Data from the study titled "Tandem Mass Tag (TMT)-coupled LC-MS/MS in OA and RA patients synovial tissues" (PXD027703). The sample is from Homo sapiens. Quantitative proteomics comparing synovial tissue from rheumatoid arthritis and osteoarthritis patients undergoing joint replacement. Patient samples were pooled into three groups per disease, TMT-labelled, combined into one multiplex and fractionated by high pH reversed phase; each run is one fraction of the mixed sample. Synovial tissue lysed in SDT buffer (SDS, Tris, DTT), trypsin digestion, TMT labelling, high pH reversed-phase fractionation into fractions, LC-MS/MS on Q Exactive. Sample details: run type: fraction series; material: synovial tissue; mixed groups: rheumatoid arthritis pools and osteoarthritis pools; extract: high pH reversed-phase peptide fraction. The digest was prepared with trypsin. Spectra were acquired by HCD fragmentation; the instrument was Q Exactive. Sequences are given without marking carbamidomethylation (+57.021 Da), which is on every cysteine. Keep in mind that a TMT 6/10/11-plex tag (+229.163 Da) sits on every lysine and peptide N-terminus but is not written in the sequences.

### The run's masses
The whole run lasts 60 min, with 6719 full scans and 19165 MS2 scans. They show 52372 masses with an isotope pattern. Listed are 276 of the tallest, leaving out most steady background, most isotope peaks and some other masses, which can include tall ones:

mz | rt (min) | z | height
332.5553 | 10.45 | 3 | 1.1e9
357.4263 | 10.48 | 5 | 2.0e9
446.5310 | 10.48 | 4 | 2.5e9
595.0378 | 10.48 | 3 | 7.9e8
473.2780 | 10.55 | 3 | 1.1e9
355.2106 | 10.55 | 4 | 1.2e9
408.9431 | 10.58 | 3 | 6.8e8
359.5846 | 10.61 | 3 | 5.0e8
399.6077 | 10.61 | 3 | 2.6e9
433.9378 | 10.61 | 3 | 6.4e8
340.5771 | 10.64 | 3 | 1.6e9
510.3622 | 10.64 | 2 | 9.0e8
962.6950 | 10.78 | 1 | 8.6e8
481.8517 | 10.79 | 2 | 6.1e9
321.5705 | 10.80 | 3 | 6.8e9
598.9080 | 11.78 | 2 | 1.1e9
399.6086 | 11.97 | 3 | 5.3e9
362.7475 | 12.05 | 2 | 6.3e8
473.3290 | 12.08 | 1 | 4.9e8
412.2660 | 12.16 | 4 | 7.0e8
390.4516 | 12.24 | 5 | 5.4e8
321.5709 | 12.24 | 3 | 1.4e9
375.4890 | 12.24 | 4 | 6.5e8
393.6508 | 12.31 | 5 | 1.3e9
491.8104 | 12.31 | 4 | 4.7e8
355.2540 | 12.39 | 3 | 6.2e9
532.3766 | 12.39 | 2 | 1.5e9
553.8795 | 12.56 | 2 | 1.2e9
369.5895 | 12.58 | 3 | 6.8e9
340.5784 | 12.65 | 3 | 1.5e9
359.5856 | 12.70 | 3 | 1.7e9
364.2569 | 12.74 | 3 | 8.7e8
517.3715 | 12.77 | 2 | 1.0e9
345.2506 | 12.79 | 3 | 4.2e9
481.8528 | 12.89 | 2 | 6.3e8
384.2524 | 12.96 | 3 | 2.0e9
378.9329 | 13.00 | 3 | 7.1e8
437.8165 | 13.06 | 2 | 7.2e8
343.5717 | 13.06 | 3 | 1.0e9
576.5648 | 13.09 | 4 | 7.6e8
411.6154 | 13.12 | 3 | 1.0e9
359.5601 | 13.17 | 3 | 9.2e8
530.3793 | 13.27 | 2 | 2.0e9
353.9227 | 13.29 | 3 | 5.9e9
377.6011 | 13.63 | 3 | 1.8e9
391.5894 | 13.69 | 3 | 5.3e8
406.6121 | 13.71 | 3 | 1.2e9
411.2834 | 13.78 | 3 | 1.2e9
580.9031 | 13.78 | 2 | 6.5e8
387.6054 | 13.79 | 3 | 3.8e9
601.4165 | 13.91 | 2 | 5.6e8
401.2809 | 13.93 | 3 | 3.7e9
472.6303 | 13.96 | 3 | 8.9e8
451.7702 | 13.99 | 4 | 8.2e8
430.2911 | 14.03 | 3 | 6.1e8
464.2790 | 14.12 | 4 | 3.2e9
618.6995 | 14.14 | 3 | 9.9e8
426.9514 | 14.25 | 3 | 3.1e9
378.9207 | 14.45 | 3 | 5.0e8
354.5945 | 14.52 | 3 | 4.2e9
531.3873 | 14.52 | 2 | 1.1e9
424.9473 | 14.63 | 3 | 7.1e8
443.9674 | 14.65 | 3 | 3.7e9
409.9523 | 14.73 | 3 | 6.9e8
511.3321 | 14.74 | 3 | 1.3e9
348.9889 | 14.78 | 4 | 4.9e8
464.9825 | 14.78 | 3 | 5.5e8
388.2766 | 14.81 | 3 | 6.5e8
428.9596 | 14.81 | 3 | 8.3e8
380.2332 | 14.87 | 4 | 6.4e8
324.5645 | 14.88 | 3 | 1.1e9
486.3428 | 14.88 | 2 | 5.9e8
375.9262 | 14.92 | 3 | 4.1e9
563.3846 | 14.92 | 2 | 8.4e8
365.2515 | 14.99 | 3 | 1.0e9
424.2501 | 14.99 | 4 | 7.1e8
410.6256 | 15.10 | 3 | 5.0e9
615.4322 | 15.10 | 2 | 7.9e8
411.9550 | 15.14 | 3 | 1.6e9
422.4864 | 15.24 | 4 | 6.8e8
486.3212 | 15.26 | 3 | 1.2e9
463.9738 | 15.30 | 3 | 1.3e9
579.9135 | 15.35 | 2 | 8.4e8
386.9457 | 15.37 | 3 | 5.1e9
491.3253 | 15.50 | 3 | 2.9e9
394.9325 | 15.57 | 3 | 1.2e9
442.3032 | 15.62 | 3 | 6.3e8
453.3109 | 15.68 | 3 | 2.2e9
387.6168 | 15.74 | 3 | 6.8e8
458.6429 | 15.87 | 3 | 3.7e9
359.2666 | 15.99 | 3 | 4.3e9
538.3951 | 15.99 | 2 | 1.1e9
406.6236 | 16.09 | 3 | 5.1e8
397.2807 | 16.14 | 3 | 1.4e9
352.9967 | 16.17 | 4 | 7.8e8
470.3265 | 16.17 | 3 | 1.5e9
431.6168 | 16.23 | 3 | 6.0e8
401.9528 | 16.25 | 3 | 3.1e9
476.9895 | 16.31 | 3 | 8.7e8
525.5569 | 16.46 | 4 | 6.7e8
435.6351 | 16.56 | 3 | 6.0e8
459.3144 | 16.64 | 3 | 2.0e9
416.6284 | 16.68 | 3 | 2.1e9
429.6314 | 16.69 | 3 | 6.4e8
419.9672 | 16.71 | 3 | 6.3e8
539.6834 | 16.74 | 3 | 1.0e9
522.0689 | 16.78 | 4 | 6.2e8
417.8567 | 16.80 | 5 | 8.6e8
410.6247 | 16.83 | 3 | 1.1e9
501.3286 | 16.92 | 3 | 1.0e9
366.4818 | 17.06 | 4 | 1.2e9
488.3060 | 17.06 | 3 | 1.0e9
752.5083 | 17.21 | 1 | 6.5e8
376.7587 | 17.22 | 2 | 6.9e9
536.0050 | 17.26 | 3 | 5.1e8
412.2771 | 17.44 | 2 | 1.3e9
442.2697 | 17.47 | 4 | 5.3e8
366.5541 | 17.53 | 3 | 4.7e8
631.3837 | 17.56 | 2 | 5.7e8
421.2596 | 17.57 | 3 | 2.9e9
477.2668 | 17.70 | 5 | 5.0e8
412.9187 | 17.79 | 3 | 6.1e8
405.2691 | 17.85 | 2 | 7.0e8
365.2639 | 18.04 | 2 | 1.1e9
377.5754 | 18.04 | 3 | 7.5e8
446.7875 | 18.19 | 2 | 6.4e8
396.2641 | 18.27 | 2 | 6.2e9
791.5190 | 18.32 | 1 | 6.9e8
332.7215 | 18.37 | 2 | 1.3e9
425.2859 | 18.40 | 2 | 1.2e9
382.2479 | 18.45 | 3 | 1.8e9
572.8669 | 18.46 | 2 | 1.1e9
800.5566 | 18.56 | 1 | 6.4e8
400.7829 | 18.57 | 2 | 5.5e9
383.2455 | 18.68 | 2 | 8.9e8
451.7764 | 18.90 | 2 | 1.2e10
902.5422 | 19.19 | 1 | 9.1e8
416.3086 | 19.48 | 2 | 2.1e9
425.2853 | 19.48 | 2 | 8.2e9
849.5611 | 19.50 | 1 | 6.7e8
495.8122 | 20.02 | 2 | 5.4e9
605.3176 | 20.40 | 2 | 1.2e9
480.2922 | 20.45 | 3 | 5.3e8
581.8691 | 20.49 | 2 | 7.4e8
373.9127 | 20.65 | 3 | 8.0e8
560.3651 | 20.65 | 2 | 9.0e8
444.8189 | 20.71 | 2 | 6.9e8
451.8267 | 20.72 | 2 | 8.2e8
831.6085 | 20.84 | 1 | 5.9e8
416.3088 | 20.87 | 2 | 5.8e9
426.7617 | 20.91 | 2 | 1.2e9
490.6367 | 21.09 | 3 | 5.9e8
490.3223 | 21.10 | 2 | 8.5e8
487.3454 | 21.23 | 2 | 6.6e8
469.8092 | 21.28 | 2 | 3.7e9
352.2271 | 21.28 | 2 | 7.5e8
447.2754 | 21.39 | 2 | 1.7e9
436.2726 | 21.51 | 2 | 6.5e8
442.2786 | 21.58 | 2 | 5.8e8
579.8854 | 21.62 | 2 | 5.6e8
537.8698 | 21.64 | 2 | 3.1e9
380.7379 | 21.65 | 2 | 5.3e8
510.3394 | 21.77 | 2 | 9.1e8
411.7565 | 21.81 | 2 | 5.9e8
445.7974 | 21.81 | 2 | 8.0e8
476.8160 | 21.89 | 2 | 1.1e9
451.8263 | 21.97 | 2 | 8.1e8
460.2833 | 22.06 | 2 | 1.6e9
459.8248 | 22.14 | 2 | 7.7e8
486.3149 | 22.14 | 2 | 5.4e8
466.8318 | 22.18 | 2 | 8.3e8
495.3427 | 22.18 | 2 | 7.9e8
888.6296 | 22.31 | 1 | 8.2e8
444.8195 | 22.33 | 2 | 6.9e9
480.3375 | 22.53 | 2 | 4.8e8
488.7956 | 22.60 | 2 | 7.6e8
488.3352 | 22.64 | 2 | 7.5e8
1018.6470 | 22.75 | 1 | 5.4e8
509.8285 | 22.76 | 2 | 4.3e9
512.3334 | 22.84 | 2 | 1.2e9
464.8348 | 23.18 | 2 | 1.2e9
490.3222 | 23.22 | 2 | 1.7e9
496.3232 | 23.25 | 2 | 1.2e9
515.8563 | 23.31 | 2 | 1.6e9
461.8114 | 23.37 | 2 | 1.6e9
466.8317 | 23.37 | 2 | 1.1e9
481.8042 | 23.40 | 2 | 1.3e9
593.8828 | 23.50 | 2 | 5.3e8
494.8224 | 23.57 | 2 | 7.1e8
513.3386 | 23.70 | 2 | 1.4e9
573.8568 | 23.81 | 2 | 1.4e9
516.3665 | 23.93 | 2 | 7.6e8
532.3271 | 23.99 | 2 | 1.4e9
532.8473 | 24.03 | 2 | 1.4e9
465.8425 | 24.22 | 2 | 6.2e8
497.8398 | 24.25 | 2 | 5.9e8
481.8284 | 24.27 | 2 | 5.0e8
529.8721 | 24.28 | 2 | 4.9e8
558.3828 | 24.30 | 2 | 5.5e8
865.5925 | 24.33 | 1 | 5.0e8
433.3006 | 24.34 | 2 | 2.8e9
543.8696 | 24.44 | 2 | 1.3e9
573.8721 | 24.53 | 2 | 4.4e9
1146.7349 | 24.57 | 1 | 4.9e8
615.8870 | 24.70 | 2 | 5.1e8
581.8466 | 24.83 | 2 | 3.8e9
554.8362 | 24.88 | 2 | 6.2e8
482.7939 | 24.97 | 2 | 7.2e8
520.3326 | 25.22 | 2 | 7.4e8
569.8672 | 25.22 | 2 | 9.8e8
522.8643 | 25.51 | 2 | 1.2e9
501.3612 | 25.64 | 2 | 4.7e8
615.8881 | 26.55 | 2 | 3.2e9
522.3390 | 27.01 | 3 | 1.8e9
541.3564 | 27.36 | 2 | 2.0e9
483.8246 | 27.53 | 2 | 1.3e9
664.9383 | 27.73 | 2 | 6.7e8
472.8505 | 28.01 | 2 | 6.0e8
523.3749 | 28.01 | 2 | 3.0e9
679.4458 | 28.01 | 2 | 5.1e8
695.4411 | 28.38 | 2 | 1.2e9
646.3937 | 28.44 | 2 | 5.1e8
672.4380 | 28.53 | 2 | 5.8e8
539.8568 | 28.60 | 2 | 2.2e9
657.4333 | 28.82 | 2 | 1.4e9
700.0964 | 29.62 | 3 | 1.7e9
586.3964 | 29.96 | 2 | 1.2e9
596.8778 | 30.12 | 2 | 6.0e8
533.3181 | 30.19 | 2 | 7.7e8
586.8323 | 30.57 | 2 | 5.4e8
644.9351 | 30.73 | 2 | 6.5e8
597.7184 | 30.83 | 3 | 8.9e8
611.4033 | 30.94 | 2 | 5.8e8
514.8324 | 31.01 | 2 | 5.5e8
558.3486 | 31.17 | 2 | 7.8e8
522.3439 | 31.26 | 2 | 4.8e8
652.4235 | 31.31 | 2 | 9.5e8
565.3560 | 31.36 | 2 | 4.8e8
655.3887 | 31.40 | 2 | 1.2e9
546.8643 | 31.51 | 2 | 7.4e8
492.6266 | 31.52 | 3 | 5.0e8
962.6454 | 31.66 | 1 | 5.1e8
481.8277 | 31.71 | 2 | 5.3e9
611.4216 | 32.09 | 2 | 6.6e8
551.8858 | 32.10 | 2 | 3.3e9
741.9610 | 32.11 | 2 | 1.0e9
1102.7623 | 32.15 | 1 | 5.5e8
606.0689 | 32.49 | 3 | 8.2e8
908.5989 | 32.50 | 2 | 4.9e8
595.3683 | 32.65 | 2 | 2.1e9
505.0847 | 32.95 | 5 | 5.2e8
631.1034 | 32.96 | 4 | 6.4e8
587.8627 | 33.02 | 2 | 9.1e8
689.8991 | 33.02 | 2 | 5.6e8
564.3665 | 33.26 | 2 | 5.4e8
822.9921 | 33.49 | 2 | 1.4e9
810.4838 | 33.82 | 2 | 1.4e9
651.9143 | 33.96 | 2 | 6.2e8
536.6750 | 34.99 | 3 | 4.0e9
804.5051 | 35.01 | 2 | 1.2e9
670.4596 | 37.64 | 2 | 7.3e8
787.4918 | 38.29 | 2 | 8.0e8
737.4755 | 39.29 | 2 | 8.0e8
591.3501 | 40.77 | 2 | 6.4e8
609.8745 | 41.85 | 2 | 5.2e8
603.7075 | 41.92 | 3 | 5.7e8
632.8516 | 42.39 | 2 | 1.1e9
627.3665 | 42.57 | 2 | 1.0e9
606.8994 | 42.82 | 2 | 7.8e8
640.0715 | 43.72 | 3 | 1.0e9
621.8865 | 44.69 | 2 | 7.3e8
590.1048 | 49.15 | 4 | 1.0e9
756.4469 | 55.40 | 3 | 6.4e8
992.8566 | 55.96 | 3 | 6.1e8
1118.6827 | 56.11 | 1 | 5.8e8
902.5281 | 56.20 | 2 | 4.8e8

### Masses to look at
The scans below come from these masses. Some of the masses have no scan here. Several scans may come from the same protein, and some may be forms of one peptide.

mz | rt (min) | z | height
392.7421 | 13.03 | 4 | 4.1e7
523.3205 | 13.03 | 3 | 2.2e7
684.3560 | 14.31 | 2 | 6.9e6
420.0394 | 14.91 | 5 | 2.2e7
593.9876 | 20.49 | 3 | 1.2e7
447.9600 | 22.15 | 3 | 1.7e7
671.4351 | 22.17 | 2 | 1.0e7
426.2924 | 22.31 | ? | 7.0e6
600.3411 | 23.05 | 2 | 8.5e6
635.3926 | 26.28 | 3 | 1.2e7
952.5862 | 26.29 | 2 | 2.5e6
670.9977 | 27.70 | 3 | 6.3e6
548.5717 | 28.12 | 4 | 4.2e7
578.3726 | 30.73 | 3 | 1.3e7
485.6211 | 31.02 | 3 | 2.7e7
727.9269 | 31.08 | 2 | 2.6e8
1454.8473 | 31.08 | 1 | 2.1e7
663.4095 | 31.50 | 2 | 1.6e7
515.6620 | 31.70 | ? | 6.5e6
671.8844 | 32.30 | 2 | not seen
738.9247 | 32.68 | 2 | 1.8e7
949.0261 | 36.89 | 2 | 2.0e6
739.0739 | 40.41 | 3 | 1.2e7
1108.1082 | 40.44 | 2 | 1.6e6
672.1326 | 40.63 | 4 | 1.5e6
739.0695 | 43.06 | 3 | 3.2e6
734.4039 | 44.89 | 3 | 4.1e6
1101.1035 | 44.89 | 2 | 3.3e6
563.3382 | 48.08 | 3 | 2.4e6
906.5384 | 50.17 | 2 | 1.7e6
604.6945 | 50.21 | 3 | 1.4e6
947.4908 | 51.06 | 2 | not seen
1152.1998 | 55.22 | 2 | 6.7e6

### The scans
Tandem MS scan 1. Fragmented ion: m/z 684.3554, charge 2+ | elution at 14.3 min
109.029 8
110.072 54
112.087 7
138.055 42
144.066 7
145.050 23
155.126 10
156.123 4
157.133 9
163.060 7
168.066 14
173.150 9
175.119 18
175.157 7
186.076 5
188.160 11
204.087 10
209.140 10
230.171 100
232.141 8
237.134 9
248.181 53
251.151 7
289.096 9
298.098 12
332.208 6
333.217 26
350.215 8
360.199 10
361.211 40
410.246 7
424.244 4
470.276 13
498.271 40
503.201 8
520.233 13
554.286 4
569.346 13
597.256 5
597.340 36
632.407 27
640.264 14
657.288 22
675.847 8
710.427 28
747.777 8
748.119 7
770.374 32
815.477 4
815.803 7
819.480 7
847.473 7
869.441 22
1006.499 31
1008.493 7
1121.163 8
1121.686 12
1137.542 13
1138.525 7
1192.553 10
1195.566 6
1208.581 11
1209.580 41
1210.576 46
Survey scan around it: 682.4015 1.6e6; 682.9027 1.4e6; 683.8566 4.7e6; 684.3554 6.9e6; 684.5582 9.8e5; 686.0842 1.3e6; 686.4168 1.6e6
Candidate: MHVLHCQGR as its M+1 isotope, confident, 99%
From: Complement component C7 (C7, P10643)
Interpreted peaks:
110.072	imm. H
112.087	imm. R-NH3
175.119	y1
209.140	internal HV-CO
230.171	cleaved tag
232.141	y2
237.134	internal HV
251.151	internal LH
289.096	internal CQ
298.098	internal HC
333.217	a1
360.199	y3
361.211	b1
424.244	b5++
470.276	a2
498.271	b2
503.201	y4-NH3
520.233	y4
569.346	a3
597.340	b3
640.264	y5-NH3
657.288	y5
710.427	b4
770.374	y6
847.473	b5
869.441	y7
1006.499	y8

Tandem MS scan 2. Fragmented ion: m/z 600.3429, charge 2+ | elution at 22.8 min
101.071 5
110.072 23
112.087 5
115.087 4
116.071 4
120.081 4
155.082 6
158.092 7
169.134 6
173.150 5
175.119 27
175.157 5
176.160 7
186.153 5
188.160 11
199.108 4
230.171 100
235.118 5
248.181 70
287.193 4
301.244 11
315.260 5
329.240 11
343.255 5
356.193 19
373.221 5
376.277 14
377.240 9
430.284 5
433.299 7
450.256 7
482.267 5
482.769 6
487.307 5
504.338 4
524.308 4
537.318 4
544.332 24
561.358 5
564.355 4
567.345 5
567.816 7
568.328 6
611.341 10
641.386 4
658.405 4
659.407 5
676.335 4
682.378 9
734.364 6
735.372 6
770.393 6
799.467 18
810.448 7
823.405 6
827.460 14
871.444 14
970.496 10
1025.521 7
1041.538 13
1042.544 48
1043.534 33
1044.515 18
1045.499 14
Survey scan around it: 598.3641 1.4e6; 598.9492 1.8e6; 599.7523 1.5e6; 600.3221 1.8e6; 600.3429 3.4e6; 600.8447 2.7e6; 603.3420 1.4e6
Candidate: VTGGPWPTR, confident, 99%
From: Marginal zone B- and B1-cell-specific protein (MZB1, Q8WU39)
Interpreted peaks:
112.087	imm. R-NH3
158.092	y1-NH3
175.119	y1
230.171	cleaved tag
301.244	a1
329.240	b1
356.193	y3-NH3
373.221	y3
430.284	b2
487.307	b3
544.332	b4
641.386	b5
770.393	y7
799.467	a6
827.460	b6
871.444	y8

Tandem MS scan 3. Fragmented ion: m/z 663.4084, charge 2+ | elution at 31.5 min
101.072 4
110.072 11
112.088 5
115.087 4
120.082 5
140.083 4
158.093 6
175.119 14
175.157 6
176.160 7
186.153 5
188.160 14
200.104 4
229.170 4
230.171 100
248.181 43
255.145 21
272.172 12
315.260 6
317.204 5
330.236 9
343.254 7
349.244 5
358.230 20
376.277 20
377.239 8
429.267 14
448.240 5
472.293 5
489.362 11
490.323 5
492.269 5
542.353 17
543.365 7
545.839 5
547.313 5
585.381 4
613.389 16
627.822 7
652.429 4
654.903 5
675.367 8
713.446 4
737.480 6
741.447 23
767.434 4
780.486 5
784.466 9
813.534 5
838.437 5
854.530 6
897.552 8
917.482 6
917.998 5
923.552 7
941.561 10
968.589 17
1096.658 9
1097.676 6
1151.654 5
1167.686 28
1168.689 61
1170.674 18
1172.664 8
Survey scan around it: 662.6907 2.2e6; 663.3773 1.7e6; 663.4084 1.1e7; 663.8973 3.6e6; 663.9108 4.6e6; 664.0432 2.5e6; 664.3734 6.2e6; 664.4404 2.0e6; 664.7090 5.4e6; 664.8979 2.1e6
Candidate: QALAQISLPR, confident, 99%
From: Myeloperoxidase (MPO, P05164)
Interpreted peaks:
101.072	imm. Q
112.088	imm. R-NH3
158.093	y1-NH3
175.119	y1
230.171	cleaved tag
255.145	y2-NH3
272.172	y2
330.236	a1
358.230	b1
429.267	b2
472.293	y4
542.353	b3
613.389	b4
654.903	parent-NH3++
741.447	b5
784.466	y7
854.530	b6
897.552	y8
923.552	b7-H2O
941.561	b7
968.589	y9

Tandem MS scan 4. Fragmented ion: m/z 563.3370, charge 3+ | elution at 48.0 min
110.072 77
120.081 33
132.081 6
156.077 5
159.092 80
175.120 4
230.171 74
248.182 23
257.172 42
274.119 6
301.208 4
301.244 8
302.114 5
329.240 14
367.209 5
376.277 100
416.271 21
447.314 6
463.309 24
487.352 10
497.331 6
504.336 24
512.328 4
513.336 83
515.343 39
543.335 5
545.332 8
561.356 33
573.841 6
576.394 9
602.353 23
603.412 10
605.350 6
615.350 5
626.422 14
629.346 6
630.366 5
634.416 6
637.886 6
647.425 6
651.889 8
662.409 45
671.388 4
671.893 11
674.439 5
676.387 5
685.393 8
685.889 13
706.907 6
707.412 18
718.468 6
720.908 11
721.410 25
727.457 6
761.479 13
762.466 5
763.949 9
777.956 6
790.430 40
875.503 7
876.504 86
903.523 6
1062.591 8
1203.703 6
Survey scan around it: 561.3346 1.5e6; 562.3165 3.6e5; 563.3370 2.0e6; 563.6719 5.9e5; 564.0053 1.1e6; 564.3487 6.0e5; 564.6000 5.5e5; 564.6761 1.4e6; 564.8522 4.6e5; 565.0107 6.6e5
Candidate: VSVFVDWIHK, confident, 99%
From: Putative macrophage stimulating 1-like protein (MST1L, Q2TV78) (or a close relative)
Interpreted peaks:
110.072	imm. H
120.081	imm. F
159.092	imm. W
230.171	cleaved tag
257.172	y2++
274.119	internal DW-CO
301.244	a1
302.114	internal DW
329.240	b1
376.277	y1
416.271	b2
497.331	b3-H2O
513.336	y2
515.343	b3
626.422	y3
634.416	a4
662.409	b4
671.388	y9-H2O++
761.479	b5
876.504	b6
1062.591	b7

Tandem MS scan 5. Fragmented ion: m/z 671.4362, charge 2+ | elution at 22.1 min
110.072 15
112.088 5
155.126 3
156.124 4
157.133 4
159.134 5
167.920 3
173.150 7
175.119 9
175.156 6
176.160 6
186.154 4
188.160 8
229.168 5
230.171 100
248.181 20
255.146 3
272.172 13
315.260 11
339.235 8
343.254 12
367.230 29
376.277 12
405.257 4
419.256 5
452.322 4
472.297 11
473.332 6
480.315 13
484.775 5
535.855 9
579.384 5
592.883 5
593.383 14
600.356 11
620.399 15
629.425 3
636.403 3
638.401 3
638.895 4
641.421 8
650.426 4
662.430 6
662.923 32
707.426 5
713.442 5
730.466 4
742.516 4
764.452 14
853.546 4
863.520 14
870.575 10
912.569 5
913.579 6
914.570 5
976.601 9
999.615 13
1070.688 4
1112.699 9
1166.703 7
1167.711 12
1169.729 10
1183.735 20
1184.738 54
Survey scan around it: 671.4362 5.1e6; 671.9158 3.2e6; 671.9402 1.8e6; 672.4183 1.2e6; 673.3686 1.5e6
Candidate: LEQLKPR, confident, 99%
From: Talin-1 (TLN1, Q9Y490) (or a close relative)
Interpreted peaks:
112.088	imm. R-NH3
175.119	y1
230.171	cleaved tag
255.146	y2-NH3
272.172	y2
315.260	a1
343.254	b1
472.297	b2
535.855	b5++
600.356	b3
629.425	y3
662.430	parent-H2O++
662.923	parent-NH3++
713.442	b4
742.516	y4
853.546	y5-NH3
870.575	y5
999.615	y6
1070.688	b5

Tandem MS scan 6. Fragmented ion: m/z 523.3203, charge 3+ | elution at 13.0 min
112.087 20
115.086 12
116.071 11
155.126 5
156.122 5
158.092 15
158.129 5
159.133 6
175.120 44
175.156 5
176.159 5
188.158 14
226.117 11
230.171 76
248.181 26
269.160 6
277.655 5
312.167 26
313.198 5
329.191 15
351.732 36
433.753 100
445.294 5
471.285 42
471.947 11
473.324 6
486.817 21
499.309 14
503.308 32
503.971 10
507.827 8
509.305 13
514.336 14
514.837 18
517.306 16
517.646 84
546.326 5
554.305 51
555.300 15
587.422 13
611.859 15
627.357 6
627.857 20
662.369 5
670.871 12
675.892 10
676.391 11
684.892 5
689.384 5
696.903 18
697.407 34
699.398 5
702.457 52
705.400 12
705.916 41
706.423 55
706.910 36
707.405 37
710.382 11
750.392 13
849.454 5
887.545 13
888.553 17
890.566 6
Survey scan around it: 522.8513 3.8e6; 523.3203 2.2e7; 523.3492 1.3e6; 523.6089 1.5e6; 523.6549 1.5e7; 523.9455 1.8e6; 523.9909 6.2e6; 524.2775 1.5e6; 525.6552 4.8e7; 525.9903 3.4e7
Candidate: KDVGRPQPGR, confident, 98%
From: Transgelin-2 (TAGLN2, P37802)
Interpreted peaks:
112.087	imm. R-NH3
158.092	y1-NH3
175.120	y1
226.117	internal PQ
230.171	cleaved tag
277.655	y5++
312.167	y3-NH3
313.198	internal VGR
329.191	y3
351.732	b2++
433.753	y8++
499.309	b5-NH3++
507.827	b5++
517.646	parent-NH3+++
554.305	y5
587.422	b1
611.859	b7-NH3++
702.457	b2
750.392	y7-NH3

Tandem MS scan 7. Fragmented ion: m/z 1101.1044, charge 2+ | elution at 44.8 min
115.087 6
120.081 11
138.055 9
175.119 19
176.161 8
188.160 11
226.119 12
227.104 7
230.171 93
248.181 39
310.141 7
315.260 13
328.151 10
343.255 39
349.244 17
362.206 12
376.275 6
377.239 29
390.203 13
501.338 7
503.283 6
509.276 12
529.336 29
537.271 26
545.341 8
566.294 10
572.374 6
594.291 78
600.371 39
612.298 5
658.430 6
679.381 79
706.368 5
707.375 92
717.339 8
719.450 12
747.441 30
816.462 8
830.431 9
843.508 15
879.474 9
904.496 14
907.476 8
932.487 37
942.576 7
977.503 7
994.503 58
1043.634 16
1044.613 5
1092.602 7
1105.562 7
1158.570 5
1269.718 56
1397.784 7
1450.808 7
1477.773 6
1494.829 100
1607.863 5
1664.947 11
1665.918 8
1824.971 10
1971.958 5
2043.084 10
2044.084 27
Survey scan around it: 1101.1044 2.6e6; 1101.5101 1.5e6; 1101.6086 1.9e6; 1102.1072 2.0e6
Candidate: FCGLPQPETVGQLGTVLR, confident, 99%
From: Myeloperoxidase (MPO, P05164)
Interpreted peaks:
120.081	imm. F
175.119	y1
226.119	internal PQ
227.104	internal PE
230.171	cleaved tag
310.141	internal PET-H2O
328.151	internal PET
349.244	a1
377.239	b1
509.276	a2
537.271	b2
545.341	y5
566.294	a3
594.291	b3
612.298	internal PETVGQ
658.430	y6
679.381	a4
707.375	b4
843.508	y8
904.496	a6
932.487	b6
942.576	y9
1043.634	y10
1269.718	y12
1397.784	y13
1494.829	y14
1664.947	y16
1824.971	y17

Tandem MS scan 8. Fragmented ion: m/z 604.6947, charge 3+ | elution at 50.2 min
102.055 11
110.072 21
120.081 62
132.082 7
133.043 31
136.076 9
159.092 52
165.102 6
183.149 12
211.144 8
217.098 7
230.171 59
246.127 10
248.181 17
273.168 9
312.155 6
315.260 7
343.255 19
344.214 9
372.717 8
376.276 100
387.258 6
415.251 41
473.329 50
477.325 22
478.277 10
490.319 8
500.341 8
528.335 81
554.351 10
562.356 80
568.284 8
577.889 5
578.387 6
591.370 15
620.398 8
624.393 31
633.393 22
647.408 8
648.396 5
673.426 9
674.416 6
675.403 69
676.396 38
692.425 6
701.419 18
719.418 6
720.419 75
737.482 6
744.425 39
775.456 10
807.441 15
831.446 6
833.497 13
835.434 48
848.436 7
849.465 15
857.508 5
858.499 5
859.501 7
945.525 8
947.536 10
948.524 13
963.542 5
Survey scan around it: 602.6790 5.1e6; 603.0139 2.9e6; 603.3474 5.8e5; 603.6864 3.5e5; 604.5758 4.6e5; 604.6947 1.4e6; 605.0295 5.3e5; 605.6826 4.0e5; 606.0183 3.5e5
Candidate: TFIEINQIFTK, confident, 99%
From: Solute carrier family 2, facilitated glucose transporter member 5 (SLC2A5, P22732)
Interpreted peaks:
102.055	imm. E
120.081	imm. F
230.171	cleaved tag
376.276	y1
477.325	y2
591.370	b3
624.393	y3
720.419	b4
737.482	y4
833.497	b5
947.536	b6

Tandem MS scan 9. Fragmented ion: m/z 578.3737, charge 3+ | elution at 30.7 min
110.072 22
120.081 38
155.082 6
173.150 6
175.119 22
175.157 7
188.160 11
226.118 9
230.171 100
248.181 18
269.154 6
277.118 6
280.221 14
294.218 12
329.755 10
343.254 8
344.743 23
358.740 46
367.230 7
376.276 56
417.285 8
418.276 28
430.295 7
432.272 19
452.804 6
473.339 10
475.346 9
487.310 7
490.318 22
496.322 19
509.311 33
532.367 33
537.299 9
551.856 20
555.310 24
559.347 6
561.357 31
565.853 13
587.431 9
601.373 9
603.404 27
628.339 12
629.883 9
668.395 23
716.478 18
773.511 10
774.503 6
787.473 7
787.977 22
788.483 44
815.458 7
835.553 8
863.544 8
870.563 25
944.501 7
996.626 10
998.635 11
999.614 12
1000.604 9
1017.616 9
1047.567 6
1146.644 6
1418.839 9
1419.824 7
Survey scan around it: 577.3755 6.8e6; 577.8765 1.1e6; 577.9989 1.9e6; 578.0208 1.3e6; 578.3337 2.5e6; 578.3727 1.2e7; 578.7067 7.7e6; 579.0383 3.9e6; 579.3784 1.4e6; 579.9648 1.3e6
Candidate: KEFPGLAGVK, probable, 90%
From: Thioredoxin domain-containing protein 5 (TXNDC5, Q8NBS9)
Interpreted peaks:
120.081	imm. F
230.171	cleaved tag
294.218	b1++
358.740	b2++
376.276	y1
432.272	b3++
475.346	y2
509.311	b5++
532.367	y3
565.853	b6++
587.431	b1
601.373	b7++
603.404	y4
629.883	b8++
716.478	b2
773.511	y6
835.553	a3
863.544	b3
870.563	y7
999.614	b5-H2O
1017.616	b5
Probable co-eluting peptide: HSTIFENLANK (3+, m/z 578.00): y2 490.318, b3 555.310, y3 561.357, b4 668.395, y5 788.483, b5 815.458, b6 944.501

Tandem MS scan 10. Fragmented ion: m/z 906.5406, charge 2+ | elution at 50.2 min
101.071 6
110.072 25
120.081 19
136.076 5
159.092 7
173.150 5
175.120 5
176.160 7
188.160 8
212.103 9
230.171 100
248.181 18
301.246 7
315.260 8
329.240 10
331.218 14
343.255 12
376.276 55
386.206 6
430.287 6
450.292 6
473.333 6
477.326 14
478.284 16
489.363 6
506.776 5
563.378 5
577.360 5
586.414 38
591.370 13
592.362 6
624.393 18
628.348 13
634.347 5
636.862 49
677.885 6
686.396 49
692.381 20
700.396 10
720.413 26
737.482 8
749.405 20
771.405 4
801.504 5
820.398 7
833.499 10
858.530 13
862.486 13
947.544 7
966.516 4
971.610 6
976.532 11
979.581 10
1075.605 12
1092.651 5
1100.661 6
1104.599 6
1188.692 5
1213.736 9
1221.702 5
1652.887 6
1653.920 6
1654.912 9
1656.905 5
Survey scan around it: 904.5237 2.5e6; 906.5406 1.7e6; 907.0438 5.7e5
The same neutral mass as scan 8, at another charge and at about the same time. Recurring here: scan 8's b3, b4, b5, b6, y1, y2, y3 and y4.
Candidate: TFIEINQIFTK, confident, 99%
From: Solute carrier family 2, facilitated glucose transporter member 5 (SLC2A5, P22732)
Interpreted peaks:
101.071	imm. Q
120.081	imm. F
230.171	cleaved tag
331.218	b1
376.276	y1
450.292	a2
477.326	y2
478.284	b2
563.378	a3
591.370	b3
624.393	y3
720.413	b4
737.482	y4
833.499	b5
947.544	b6
979.581	y6
1075.605	b7
1092.651	y7
1188.692	b8
1221.702	y8

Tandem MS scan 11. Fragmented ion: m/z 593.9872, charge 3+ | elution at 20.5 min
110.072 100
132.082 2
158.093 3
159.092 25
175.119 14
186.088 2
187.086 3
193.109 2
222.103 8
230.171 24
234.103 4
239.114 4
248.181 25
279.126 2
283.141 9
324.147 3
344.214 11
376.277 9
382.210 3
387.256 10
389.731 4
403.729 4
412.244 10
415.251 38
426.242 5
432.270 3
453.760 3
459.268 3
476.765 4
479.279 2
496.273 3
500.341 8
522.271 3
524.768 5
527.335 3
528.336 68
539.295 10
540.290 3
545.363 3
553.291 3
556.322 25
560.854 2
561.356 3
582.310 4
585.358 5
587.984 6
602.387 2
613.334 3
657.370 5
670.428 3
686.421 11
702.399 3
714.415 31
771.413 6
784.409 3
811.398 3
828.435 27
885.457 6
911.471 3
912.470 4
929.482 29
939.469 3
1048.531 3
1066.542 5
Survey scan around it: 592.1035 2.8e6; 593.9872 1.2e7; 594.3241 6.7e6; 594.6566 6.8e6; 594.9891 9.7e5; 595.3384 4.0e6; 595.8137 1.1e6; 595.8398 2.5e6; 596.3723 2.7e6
Candidate: NALWHTGNTPGQVR, confident, 99%
From: Thrombospondin-1 (THBS1, P07996) (or a close relative)
Interpreted peaks:
110.072	imm. H
158.093	y1-NH3
159.092	imm. W
175.119	y1
186.088	internal GQ
230.171	cleaved tag
239.114	internal HT
283.141	internal PGQ
324.147	internal WH
344.214	b1
382.210	internal PGQV
387.256	a2
415.251	b2
426.242	b5++
459.268	y4
476.765	b6++
496.273	b7-H2O++
500.341	a3
524.768	y10-H2O++
528.336	b3
539.295	y5-NH3
553.291	b8-H2O++
556.322	y5
587.984	parent-H2O+++
657.370	y6
686.421	a4
714.415	b4
771.413	y7
828.435	y8
911.471	y9-H2O
929.482	y9
1048.531	y10-H2O
1066.542	y10

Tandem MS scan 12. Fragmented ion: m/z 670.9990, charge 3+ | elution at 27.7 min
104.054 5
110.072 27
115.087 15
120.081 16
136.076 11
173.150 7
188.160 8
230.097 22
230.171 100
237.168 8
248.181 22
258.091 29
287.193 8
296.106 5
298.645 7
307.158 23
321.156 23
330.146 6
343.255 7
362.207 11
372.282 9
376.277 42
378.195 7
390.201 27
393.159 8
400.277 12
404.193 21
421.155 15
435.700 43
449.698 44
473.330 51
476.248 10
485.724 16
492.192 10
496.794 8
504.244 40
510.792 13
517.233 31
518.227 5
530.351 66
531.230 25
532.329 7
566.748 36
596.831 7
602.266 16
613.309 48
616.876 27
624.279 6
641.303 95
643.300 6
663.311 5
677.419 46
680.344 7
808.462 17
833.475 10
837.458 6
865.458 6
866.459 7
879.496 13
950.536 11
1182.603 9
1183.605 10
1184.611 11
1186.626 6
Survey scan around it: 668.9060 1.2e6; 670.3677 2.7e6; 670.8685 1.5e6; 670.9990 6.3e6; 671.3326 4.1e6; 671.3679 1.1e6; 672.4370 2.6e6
Candidate: CNHPCYAAMFGPK, confident, 99%
From: Cysteine-rich protein 1 (CRIP1, P50238)
Interpreted peaks:
104.054	imm. M
110.072	imm. H
120.081	imm. F
136.076	imm. Y
230.097	internal PC-CO
230.171	cleaved tag
237.168	y2++
258.091	internal PC
321.156	b3++
362.207	a1
376.277	y1
390.201	b1
421.155	internal PCY
449.698	b5++
473.330	y2
476.248	a2
492.192	internal PCYA
504.244	b2
530.351	y3
531.230	b6++
566.748	b7++
602.266	b8++
613.309	a3
624.279	b3-NH3
641.303	b3
677.419	y4
808.462	y5
879.496	y6
950.536	y7

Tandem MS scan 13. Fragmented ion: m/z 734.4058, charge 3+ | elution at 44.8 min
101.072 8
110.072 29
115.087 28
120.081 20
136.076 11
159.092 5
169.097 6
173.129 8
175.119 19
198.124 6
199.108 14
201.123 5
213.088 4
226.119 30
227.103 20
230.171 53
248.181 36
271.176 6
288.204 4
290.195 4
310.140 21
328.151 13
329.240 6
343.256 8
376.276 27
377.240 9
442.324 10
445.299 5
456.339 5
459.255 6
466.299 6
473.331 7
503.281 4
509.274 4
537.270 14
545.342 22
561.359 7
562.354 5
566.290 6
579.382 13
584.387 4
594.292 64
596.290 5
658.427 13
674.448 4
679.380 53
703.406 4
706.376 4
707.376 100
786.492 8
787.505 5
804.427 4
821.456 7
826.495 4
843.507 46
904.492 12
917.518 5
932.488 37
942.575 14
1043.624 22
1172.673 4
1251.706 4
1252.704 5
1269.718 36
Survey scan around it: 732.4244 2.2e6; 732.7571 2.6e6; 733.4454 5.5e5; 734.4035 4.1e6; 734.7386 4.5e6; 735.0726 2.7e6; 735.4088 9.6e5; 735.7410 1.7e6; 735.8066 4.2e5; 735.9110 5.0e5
Same neutral mass as scan 7, at another charge and at about the same time. Recurring here: scan 7's b6, y1, y5, y6, y8, y9, y10 and y12.
Candidate: FCGLPQPETVGQLGTVLR, confident, 99%
From: Myeloperoxidase (MPO, P05164)
Interpreted peaks:
101.072	imm. Q
120.081	imm. F
173.129	internal TV-CO
175.119	y1
198.124	internal PQ-CO
199.108	internal PE-CO
201.123	internal TV
226.119	internal PQ
227.103	internal PE
230.171	cleaved tag
271.176	y2-NH3
288.204	y2
310.140	internal PET-H2O
328.151	internal PET
377.240	b1
509.274	a2
537.270	b2
545.342	y5
594.292	b3
658.427	y6
679.380	a4
707.376	b4
786.492	y7
804.427	b5
843.507	y8
904.492	a6
932.488	b6
942.575	y9
1043.624	y10
1172.673	y11
1251.706	y12-H2O
1252.704	y12-H2O isotope
1269.718	y12

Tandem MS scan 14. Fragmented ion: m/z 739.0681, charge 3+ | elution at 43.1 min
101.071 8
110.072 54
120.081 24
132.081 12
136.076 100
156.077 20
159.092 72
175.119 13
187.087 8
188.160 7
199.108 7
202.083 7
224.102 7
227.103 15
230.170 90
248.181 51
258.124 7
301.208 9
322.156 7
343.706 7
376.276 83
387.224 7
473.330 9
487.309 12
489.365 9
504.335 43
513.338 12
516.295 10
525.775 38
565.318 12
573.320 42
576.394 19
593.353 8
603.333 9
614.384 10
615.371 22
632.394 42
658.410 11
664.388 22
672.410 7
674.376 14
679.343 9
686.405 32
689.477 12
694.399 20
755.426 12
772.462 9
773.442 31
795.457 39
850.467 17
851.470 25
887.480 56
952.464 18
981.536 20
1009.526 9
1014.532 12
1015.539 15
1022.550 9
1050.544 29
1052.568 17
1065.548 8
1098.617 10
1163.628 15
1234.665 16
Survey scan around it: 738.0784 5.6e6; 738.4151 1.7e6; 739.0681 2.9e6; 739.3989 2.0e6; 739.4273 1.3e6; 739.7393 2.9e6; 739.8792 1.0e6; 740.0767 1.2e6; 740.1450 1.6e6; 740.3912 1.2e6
Candidate: ASQGISNYLAWYQQK, confident, 99%
From: Immunoglobulin kappa variable 1-27 (IGKV1-27, A0A075B6S5)
Interpreted peaks:
101.071	imm. Q
136.076	imm. Y
159.092	imm. W
202.083	internal SN
230.170	cleaved tag
258.124	internal AW
301.208	b1
376.276	y1
487.309	y2-NH3
504.335	y2
516.295	b3
573.320	b4
614.384	y3-H2O
615.371	y3-NH3
632.394	y3
658.410	a5
686.405	b5
755.426	b6-H2O
773.442	b6
795.457	y4
887.480	b7
981.536	y5
1022.550	a8
1050.544	b8
1052.568	y6
1163.628	b9
1234.665	b10

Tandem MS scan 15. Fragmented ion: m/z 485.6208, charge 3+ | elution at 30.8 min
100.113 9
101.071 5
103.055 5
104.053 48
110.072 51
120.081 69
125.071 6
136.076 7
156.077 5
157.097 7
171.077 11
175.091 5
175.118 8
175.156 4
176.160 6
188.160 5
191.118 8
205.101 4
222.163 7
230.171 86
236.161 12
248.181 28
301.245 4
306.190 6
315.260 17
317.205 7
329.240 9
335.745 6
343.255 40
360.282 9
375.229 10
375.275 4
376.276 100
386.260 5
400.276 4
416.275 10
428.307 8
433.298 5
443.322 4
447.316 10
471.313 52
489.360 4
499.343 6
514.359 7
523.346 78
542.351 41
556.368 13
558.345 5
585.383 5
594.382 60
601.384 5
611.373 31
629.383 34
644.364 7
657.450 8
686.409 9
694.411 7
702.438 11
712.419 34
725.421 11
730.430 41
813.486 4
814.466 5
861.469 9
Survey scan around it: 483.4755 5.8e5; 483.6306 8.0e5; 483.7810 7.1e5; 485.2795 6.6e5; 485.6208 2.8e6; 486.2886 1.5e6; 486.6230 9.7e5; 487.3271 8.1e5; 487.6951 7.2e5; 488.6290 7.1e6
Candidate: IQASTMAFK, confident, 99%
From: Transgelin-2 (TAGLN2, P37802)
Interpreted peaks:
101.071	imm. Q
104.053	imm. M
120.081	imm. F
230.171	cleaved tag
315.260	a1
343.255	b1
376.276	y1
443.322	a2
471.313	b2
514.359	a3
523.346	y2
542.351	b3
594.382	y3
601.384	a4
611.373	b4-H2O
629.383	b4
702.438	a5
712.419	b5-H2O
725.421	y4
730.430	b5
861.469	b6

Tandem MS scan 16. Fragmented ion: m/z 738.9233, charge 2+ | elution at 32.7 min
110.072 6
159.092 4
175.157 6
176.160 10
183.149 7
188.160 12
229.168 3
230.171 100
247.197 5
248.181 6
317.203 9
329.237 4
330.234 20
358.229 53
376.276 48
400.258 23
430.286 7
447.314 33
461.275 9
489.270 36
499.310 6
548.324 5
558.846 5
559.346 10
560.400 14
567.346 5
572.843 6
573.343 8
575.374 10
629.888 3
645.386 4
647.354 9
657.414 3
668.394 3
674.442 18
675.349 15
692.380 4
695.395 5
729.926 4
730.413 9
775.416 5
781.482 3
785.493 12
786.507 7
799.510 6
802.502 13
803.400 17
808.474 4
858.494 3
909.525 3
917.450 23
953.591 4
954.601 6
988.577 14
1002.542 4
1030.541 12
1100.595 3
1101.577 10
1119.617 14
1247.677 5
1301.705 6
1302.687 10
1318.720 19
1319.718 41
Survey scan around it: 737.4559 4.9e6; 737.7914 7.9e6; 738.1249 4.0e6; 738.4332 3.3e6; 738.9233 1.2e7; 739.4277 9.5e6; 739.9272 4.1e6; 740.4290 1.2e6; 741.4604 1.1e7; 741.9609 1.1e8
Candidate: QMWQNLAK, confident, 99%
From: Marginal zone B- and B1-cell-specific protein (MZB1, Q8WU39)
Interpreted peaks:
159.092	imm. W
230.171	cleaved tag
330.234	a1
358.229	b1
376.276	y1
430.286	y2-NH3
447.314	y2
461.275	a2
489.270	b2
560.400	y3
647.354	a3
657.414	y4-NH3
674.442	y4
675.349	b3
729.926	parent-H2O++
730.413	parent-NH3++
775.416	a4
802.502	y5
803.400	b4
917.450	b5
988.577	y6
1002.542	a6
1030.541	b6
1101.577	b7
1119.617	y7

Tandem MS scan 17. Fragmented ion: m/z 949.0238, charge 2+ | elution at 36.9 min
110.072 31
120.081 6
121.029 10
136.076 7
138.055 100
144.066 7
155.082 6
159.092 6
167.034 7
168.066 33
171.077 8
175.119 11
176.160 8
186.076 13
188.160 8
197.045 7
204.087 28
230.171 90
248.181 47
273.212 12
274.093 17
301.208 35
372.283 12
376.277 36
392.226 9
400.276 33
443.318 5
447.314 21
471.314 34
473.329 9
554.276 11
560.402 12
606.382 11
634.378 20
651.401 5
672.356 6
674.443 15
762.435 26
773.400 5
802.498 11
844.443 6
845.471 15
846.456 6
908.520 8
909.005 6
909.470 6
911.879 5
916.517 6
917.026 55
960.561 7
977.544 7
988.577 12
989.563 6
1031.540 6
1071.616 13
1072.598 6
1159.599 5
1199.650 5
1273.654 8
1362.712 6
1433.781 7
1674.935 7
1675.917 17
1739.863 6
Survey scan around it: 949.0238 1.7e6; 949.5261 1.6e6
Against scan 16, this peptide measures about 420.20 Da heavier. The peaks in common include that scan's y1, y2, y3, y4, y5 and y6. Shifted by that mass: that scan's b2 to 909.470 (b6 here).
Candidate: AVAYQM[Oxidation]WQNLAK, confident, 99%
From: Marginal zone B- and B1-cell-specific protein (MZB1, Q8WU39)
Interpreted peaks:
136.076	imm. Y
159.092	imm. W
230.171	cleaved tag
273.212	a1
301.208	b1
372.283	a2
376.277	y1
400.276	b2
443.318	a3
447.314	y2
471.314	b3
560.402	y3
606.382	a4
634.378	b4
674.443	y4
762.435	b5
802.498	y5
845.471	b6-CH4SO
909.470	b6
917.026	parent-CH4SO++
988.577	y6
1071.616	y7-CH4SO
1273.654	b9-CH4SO
1433.781	y10-CH4SO

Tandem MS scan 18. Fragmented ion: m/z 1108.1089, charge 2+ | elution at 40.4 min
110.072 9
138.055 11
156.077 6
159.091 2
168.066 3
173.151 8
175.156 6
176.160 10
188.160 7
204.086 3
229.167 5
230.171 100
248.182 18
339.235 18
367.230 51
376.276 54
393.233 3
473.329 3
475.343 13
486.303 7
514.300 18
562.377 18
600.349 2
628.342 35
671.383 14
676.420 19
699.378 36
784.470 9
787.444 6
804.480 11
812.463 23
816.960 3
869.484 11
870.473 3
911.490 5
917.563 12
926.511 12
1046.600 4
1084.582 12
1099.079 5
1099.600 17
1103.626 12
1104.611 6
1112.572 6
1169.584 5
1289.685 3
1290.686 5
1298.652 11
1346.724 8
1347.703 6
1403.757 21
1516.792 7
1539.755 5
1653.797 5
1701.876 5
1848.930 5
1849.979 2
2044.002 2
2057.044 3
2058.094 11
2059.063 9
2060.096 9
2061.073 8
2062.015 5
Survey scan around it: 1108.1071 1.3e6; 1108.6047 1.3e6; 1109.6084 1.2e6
Candidate: HFNALGGWGELQNSVK, confident, 99%
From: Leukotriene A-4 hydrolase (LTA4H, P09960)
Interpreted peaks:
110.072	imm. H
159.091	imm. W
230.171	cleaved tag
339.235	a1
367.230	b1
376.276	y1
475.343	y2
486.303	a2
514.300	b2
562.377	y3
600.349	a3
628.342	b3
671.383	a4
676.420	y4
699.378	b4
784.470	a5
787.444	y5-NH3
804.480	y5
812.463	b5
869.484	b6
917.563	y6
926.511	b7
1046.600	y7
1099.600	parent-NH3++
1103.626	y8
1112.572	b8
1298.652	b10
1346.724	y10
1403.757	y11

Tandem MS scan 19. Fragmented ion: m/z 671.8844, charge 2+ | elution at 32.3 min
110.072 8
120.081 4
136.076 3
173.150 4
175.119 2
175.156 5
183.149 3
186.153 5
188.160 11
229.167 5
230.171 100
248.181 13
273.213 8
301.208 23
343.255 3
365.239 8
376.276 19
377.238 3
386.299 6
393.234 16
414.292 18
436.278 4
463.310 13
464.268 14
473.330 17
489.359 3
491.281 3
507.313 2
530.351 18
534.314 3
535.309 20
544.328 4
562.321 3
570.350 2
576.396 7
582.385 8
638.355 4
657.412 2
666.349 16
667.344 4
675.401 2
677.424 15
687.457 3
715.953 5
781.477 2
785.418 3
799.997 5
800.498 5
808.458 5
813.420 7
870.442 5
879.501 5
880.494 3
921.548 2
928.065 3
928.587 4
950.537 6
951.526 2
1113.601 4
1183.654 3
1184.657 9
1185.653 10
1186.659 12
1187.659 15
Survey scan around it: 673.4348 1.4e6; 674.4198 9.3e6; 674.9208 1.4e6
Against scan 12, this peptide measures about 668.22 Da lighter. Shared peaks include that scan's y1, y2, y3, y4, y5, y6 and y7.
Candidate: YAAMFGPK, confident, 99%
From: Cysteine-rich protein 1 (CRIP1, P50238)
Interpreted peaks:
120.081	imm. F
136.076	imm. Y
230.171	cleaved tag
365.239	a1
376.276	y1
393.234	b1
436.278	a2
464.268	b2
473.330	y2
507.313	a3
530.351	y3
535.309	b3
638.355	a4
666.349	b4
677.424	y4
785.418	a5
808.458	y5
813.420	b5
870.442	b6
879.501	y6
950.537	y7

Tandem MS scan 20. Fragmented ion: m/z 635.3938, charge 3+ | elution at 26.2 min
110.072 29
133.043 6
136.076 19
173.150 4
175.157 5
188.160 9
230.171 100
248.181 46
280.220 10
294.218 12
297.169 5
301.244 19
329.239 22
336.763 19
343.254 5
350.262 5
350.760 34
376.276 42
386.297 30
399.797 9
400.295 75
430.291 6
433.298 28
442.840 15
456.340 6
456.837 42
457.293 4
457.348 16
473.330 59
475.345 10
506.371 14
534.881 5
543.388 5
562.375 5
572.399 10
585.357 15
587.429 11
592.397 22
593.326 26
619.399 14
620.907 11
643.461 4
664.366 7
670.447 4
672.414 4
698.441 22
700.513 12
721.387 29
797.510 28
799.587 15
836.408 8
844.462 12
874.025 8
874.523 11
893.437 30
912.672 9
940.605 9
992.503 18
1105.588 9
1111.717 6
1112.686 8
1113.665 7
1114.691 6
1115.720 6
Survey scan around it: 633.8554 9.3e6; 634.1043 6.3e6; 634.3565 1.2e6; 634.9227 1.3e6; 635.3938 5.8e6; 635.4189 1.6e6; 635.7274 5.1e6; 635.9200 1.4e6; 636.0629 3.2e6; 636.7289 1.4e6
Candidate: KLVIVGDGACGK, confident, 99%
From: Transforming protein RhoA (RHOA, P61586) (or a close relative)
Interpreted peaks:
133.043	imm. C(cam)
230.171	cleaved tag
294.218	b1++
297.169	y3++
350.760	b2++
376.276	y1
400.295	b3++
433.298	y2
456.837	b4++
506.371	b5++
534.881	b6++
587.429	b1
592.397	b7++
593.326	y3
620.907	b8++
664.366	y4
700.513	b2
721.387	y5
799.587	b3
836.408	y6
893.437	y7
912.672	b4
992.503	y8
1105.588	y9

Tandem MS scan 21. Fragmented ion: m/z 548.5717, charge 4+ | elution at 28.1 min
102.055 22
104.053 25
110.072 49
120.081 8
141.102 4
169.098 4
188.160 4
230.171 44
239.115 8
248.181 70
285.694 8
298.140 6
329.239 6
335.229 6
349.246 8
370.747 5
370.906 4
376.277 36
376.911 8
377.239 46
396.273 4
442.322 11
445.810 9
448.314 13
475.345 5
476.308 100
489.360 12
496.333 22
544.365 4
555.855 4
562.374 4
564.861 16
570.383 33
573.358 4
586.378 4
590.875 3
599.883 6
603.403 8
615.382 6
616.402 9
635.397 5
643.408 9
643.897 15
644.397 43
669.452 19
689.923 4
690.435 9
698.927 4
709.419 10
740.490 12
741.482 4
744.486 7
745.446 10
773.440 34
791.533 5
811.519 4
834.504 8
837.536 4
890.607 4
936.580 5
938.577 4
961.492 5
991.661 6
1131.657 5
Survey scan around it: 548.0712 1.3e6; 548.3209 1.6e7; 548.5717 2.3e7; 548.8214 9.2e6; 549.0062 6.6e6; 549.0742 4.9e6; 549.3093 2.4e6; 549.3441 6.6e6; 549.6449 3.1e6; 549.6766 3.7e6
Candidate: no reliable match

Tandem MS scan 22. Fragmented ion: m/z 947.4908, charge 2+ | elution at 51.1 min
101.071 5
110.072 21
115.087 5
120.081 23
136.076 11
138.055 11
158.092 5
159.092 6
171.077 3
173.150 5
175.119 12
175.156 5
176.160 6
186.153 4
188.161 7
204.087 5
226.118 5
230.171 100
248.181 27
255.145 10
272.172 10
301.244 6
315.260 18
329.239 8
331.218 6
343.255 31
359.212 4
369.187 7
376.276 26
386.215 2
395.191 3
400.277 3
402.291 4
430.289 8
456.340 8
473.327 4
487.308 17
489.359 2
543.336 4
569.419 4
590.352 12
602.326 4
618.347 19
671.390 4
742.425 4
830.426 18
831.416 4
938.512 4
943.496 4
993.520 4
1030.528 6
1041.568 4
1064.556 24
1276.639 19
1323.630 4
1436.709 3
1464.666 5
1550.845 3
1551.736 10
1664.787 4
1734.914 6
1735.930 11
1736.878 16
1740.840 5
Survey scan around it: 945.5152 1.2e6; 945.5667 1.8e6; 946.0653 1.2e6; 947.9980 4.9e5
Candidate: LSGMPDLSLSFMNPR, confident, 99%
From: AP-3 complex subunit mu-1 (AP3M1, Q9Y2T2)
Interpreted peaks:
120.081	imm. F
158.092	y1-NH3
175.119	y1
230.171	cleaved tag
255.145	y2-NH3
272.172	y2
315.260	a1
343.255	b1
369.187	y3-NH3
386.215	y3
402.291	a2
430.289	b2
487.308	b3
590.352	a4
618.347	b4
830.426	b6
1064.556	y9
1276.639	y11
1551.736	y14

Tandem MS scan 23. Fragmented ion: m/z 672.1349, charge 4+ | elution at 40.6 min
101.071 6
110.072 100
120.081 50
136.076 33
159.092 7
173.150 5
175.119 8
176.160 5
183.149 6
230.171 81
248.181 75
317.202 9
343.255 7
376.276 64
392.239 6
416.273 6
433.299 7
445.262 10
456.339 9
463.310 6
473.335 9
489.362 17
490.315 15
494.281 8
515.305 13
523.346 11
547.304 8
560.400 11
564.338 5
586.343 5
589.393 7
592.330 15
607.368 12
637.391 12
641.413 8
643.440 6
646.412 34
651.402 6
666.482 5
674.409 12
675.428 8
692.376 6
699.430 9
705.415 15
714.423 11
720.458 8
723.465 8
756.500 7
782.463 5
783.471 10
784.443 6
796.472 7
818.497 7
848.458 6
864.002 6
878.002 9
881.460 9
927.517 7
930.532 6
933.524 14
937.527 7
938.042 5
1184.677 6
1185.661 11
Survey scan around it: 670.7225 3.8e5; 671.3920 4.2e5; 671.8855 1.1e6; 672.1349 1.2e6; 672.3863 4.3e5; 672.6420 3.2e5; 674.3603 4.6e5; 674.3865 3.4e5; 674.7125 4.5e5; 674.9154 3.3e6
Candidate: SQFLIN[Deamidated]GKPFYFHGVNK as its M+1 isotope, probable, 90%
From: Beta-glucuronidase (GUSB, P08236)
Interpreted peaks:
101.071	imm. Q
110.072	imm. H
120.081	imm. F
136.076	imm. Y
230.171	cleaved tag
317.202	b1
376.276	y1
392.239	y5++
445.262	b2
490.315	y2
547.304	y7++
564.338	a3
589.393	y3
592.330	b3
646.412	y4
674.409	b8++
705.415	b4
714.423	b9-NH3++
783.471	y5
796.472	b10++
818.497	b5
878.002	b11++
930.532	y6
933.524	b6
1184.677	y16++

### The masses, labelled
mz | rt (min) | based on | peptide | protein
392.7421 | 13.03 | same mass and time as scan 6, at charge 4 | KDVGRPQPGR | TAGLN2
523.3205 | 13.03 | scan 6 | KDVGRPQPGR | TAGLN2
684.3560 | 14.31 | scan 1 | MHVLHCQGR as its M+1 isotope | C7
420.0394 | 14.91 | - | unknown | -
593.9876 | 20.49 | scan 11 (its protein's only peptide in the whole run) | NALWHTGNTPGQVR | THBS1 (or a close relative) (rests on one peptide)
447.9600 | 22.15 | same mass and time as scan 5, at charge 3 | LEQLKPR | TLN1 (or a close relative)
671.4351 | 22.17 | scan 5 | LEQLKPR | TLN1 (or a close relative)
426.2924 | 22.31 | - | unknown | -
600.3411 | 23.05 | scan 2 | VTGGPWPTR | MZB1
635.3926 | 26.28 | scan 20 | KLVIVGDGACGK | RHOA (or a close relative)
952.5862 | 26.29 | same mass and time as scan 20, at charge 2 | KLVIVGDGACGK | RHOA (or a close relative)
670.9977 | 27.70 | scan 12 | CNHPCYAAMFGPK | CRIP1
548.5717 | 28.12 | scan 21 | unknown | -
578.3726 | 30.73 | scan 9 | KEFPGLAGVK | TXNDC5
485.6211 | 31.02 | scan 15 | IQASTMAFK | TAGLN2
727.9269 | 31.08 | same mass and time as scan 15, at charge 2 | IQASTMAFK | TAGLN2
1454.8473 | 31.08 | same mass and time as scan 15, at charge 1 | IQASTMAFK | TAGLN2
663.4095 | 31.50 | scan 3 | QALAQISLPR | MPO
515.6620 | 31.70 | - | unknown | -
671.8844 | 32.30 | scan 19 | YAAMFGPK | CRIP1
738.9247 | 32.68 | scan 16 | QMWQNLAK | MZB1
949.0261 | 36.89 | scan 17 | AVAYQM[Oxidation]WQNLAK | MZB1
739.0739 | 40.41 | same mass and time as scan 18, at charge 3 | HFNALGGWGELQNSVK | LTA4H
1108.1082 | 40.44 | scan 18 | HFNALGGWGELQNSVK | LTA4H
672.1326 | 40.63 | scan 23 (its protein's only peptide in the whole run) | SQFLIN[Deamidated]GKPFYFHGVNK as its M+1 isotope | GUSB (rests on one peptide)
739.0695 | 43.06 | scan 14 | ASQGISNYLAWYQQK | IGKV1-27
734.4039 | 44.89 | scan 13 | FCGLPQPETVGQLGTVLR | MPO
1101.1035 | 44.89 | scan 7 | FCGLPQPETVGQLGTVLR | MPO
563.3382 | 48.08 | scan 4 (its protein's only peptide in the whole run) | VSVFVDWIHK | MST1L (or a close relative) (rests on one peptide)
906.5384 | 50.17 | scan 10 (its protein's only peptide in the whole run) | TFIEINQIFTK | SLC2A5 (rests on one peptide)
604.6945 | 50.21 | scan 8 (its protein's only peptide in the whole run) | TFIEINQIFTK | SLC2A5 (rests on one peptide)
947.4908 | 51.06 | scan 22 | LSGMPDLSLSFMNPR | AP3M1
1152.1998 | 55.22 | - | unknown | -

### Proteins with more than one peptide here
- Scans 2, 16 and 17: 3 peptides of Marginal zone B- and B1-cell-specific protein (MZB1, Q8WU39). These scans cover residues 55-66 and 130-138 of its 189 residues.
- Scans 3, 7 and 13: 2 peptides of Myeloperoxidase (MPO, P05164). These scans cover residues 605-622 and 692-701 of its 745 residues.
- Scans 6 and 15: 2 peptides of Transgelin-2 (TAGLN2, P37802). These scans cover residues 40-49 and 80-88 of its 199 residues.
- Scans 12 and 19: 2 peptides of Cysteine-rich protein 1 (CRIP1, P50238). These scans cover residues 52-64 of its 77 residues.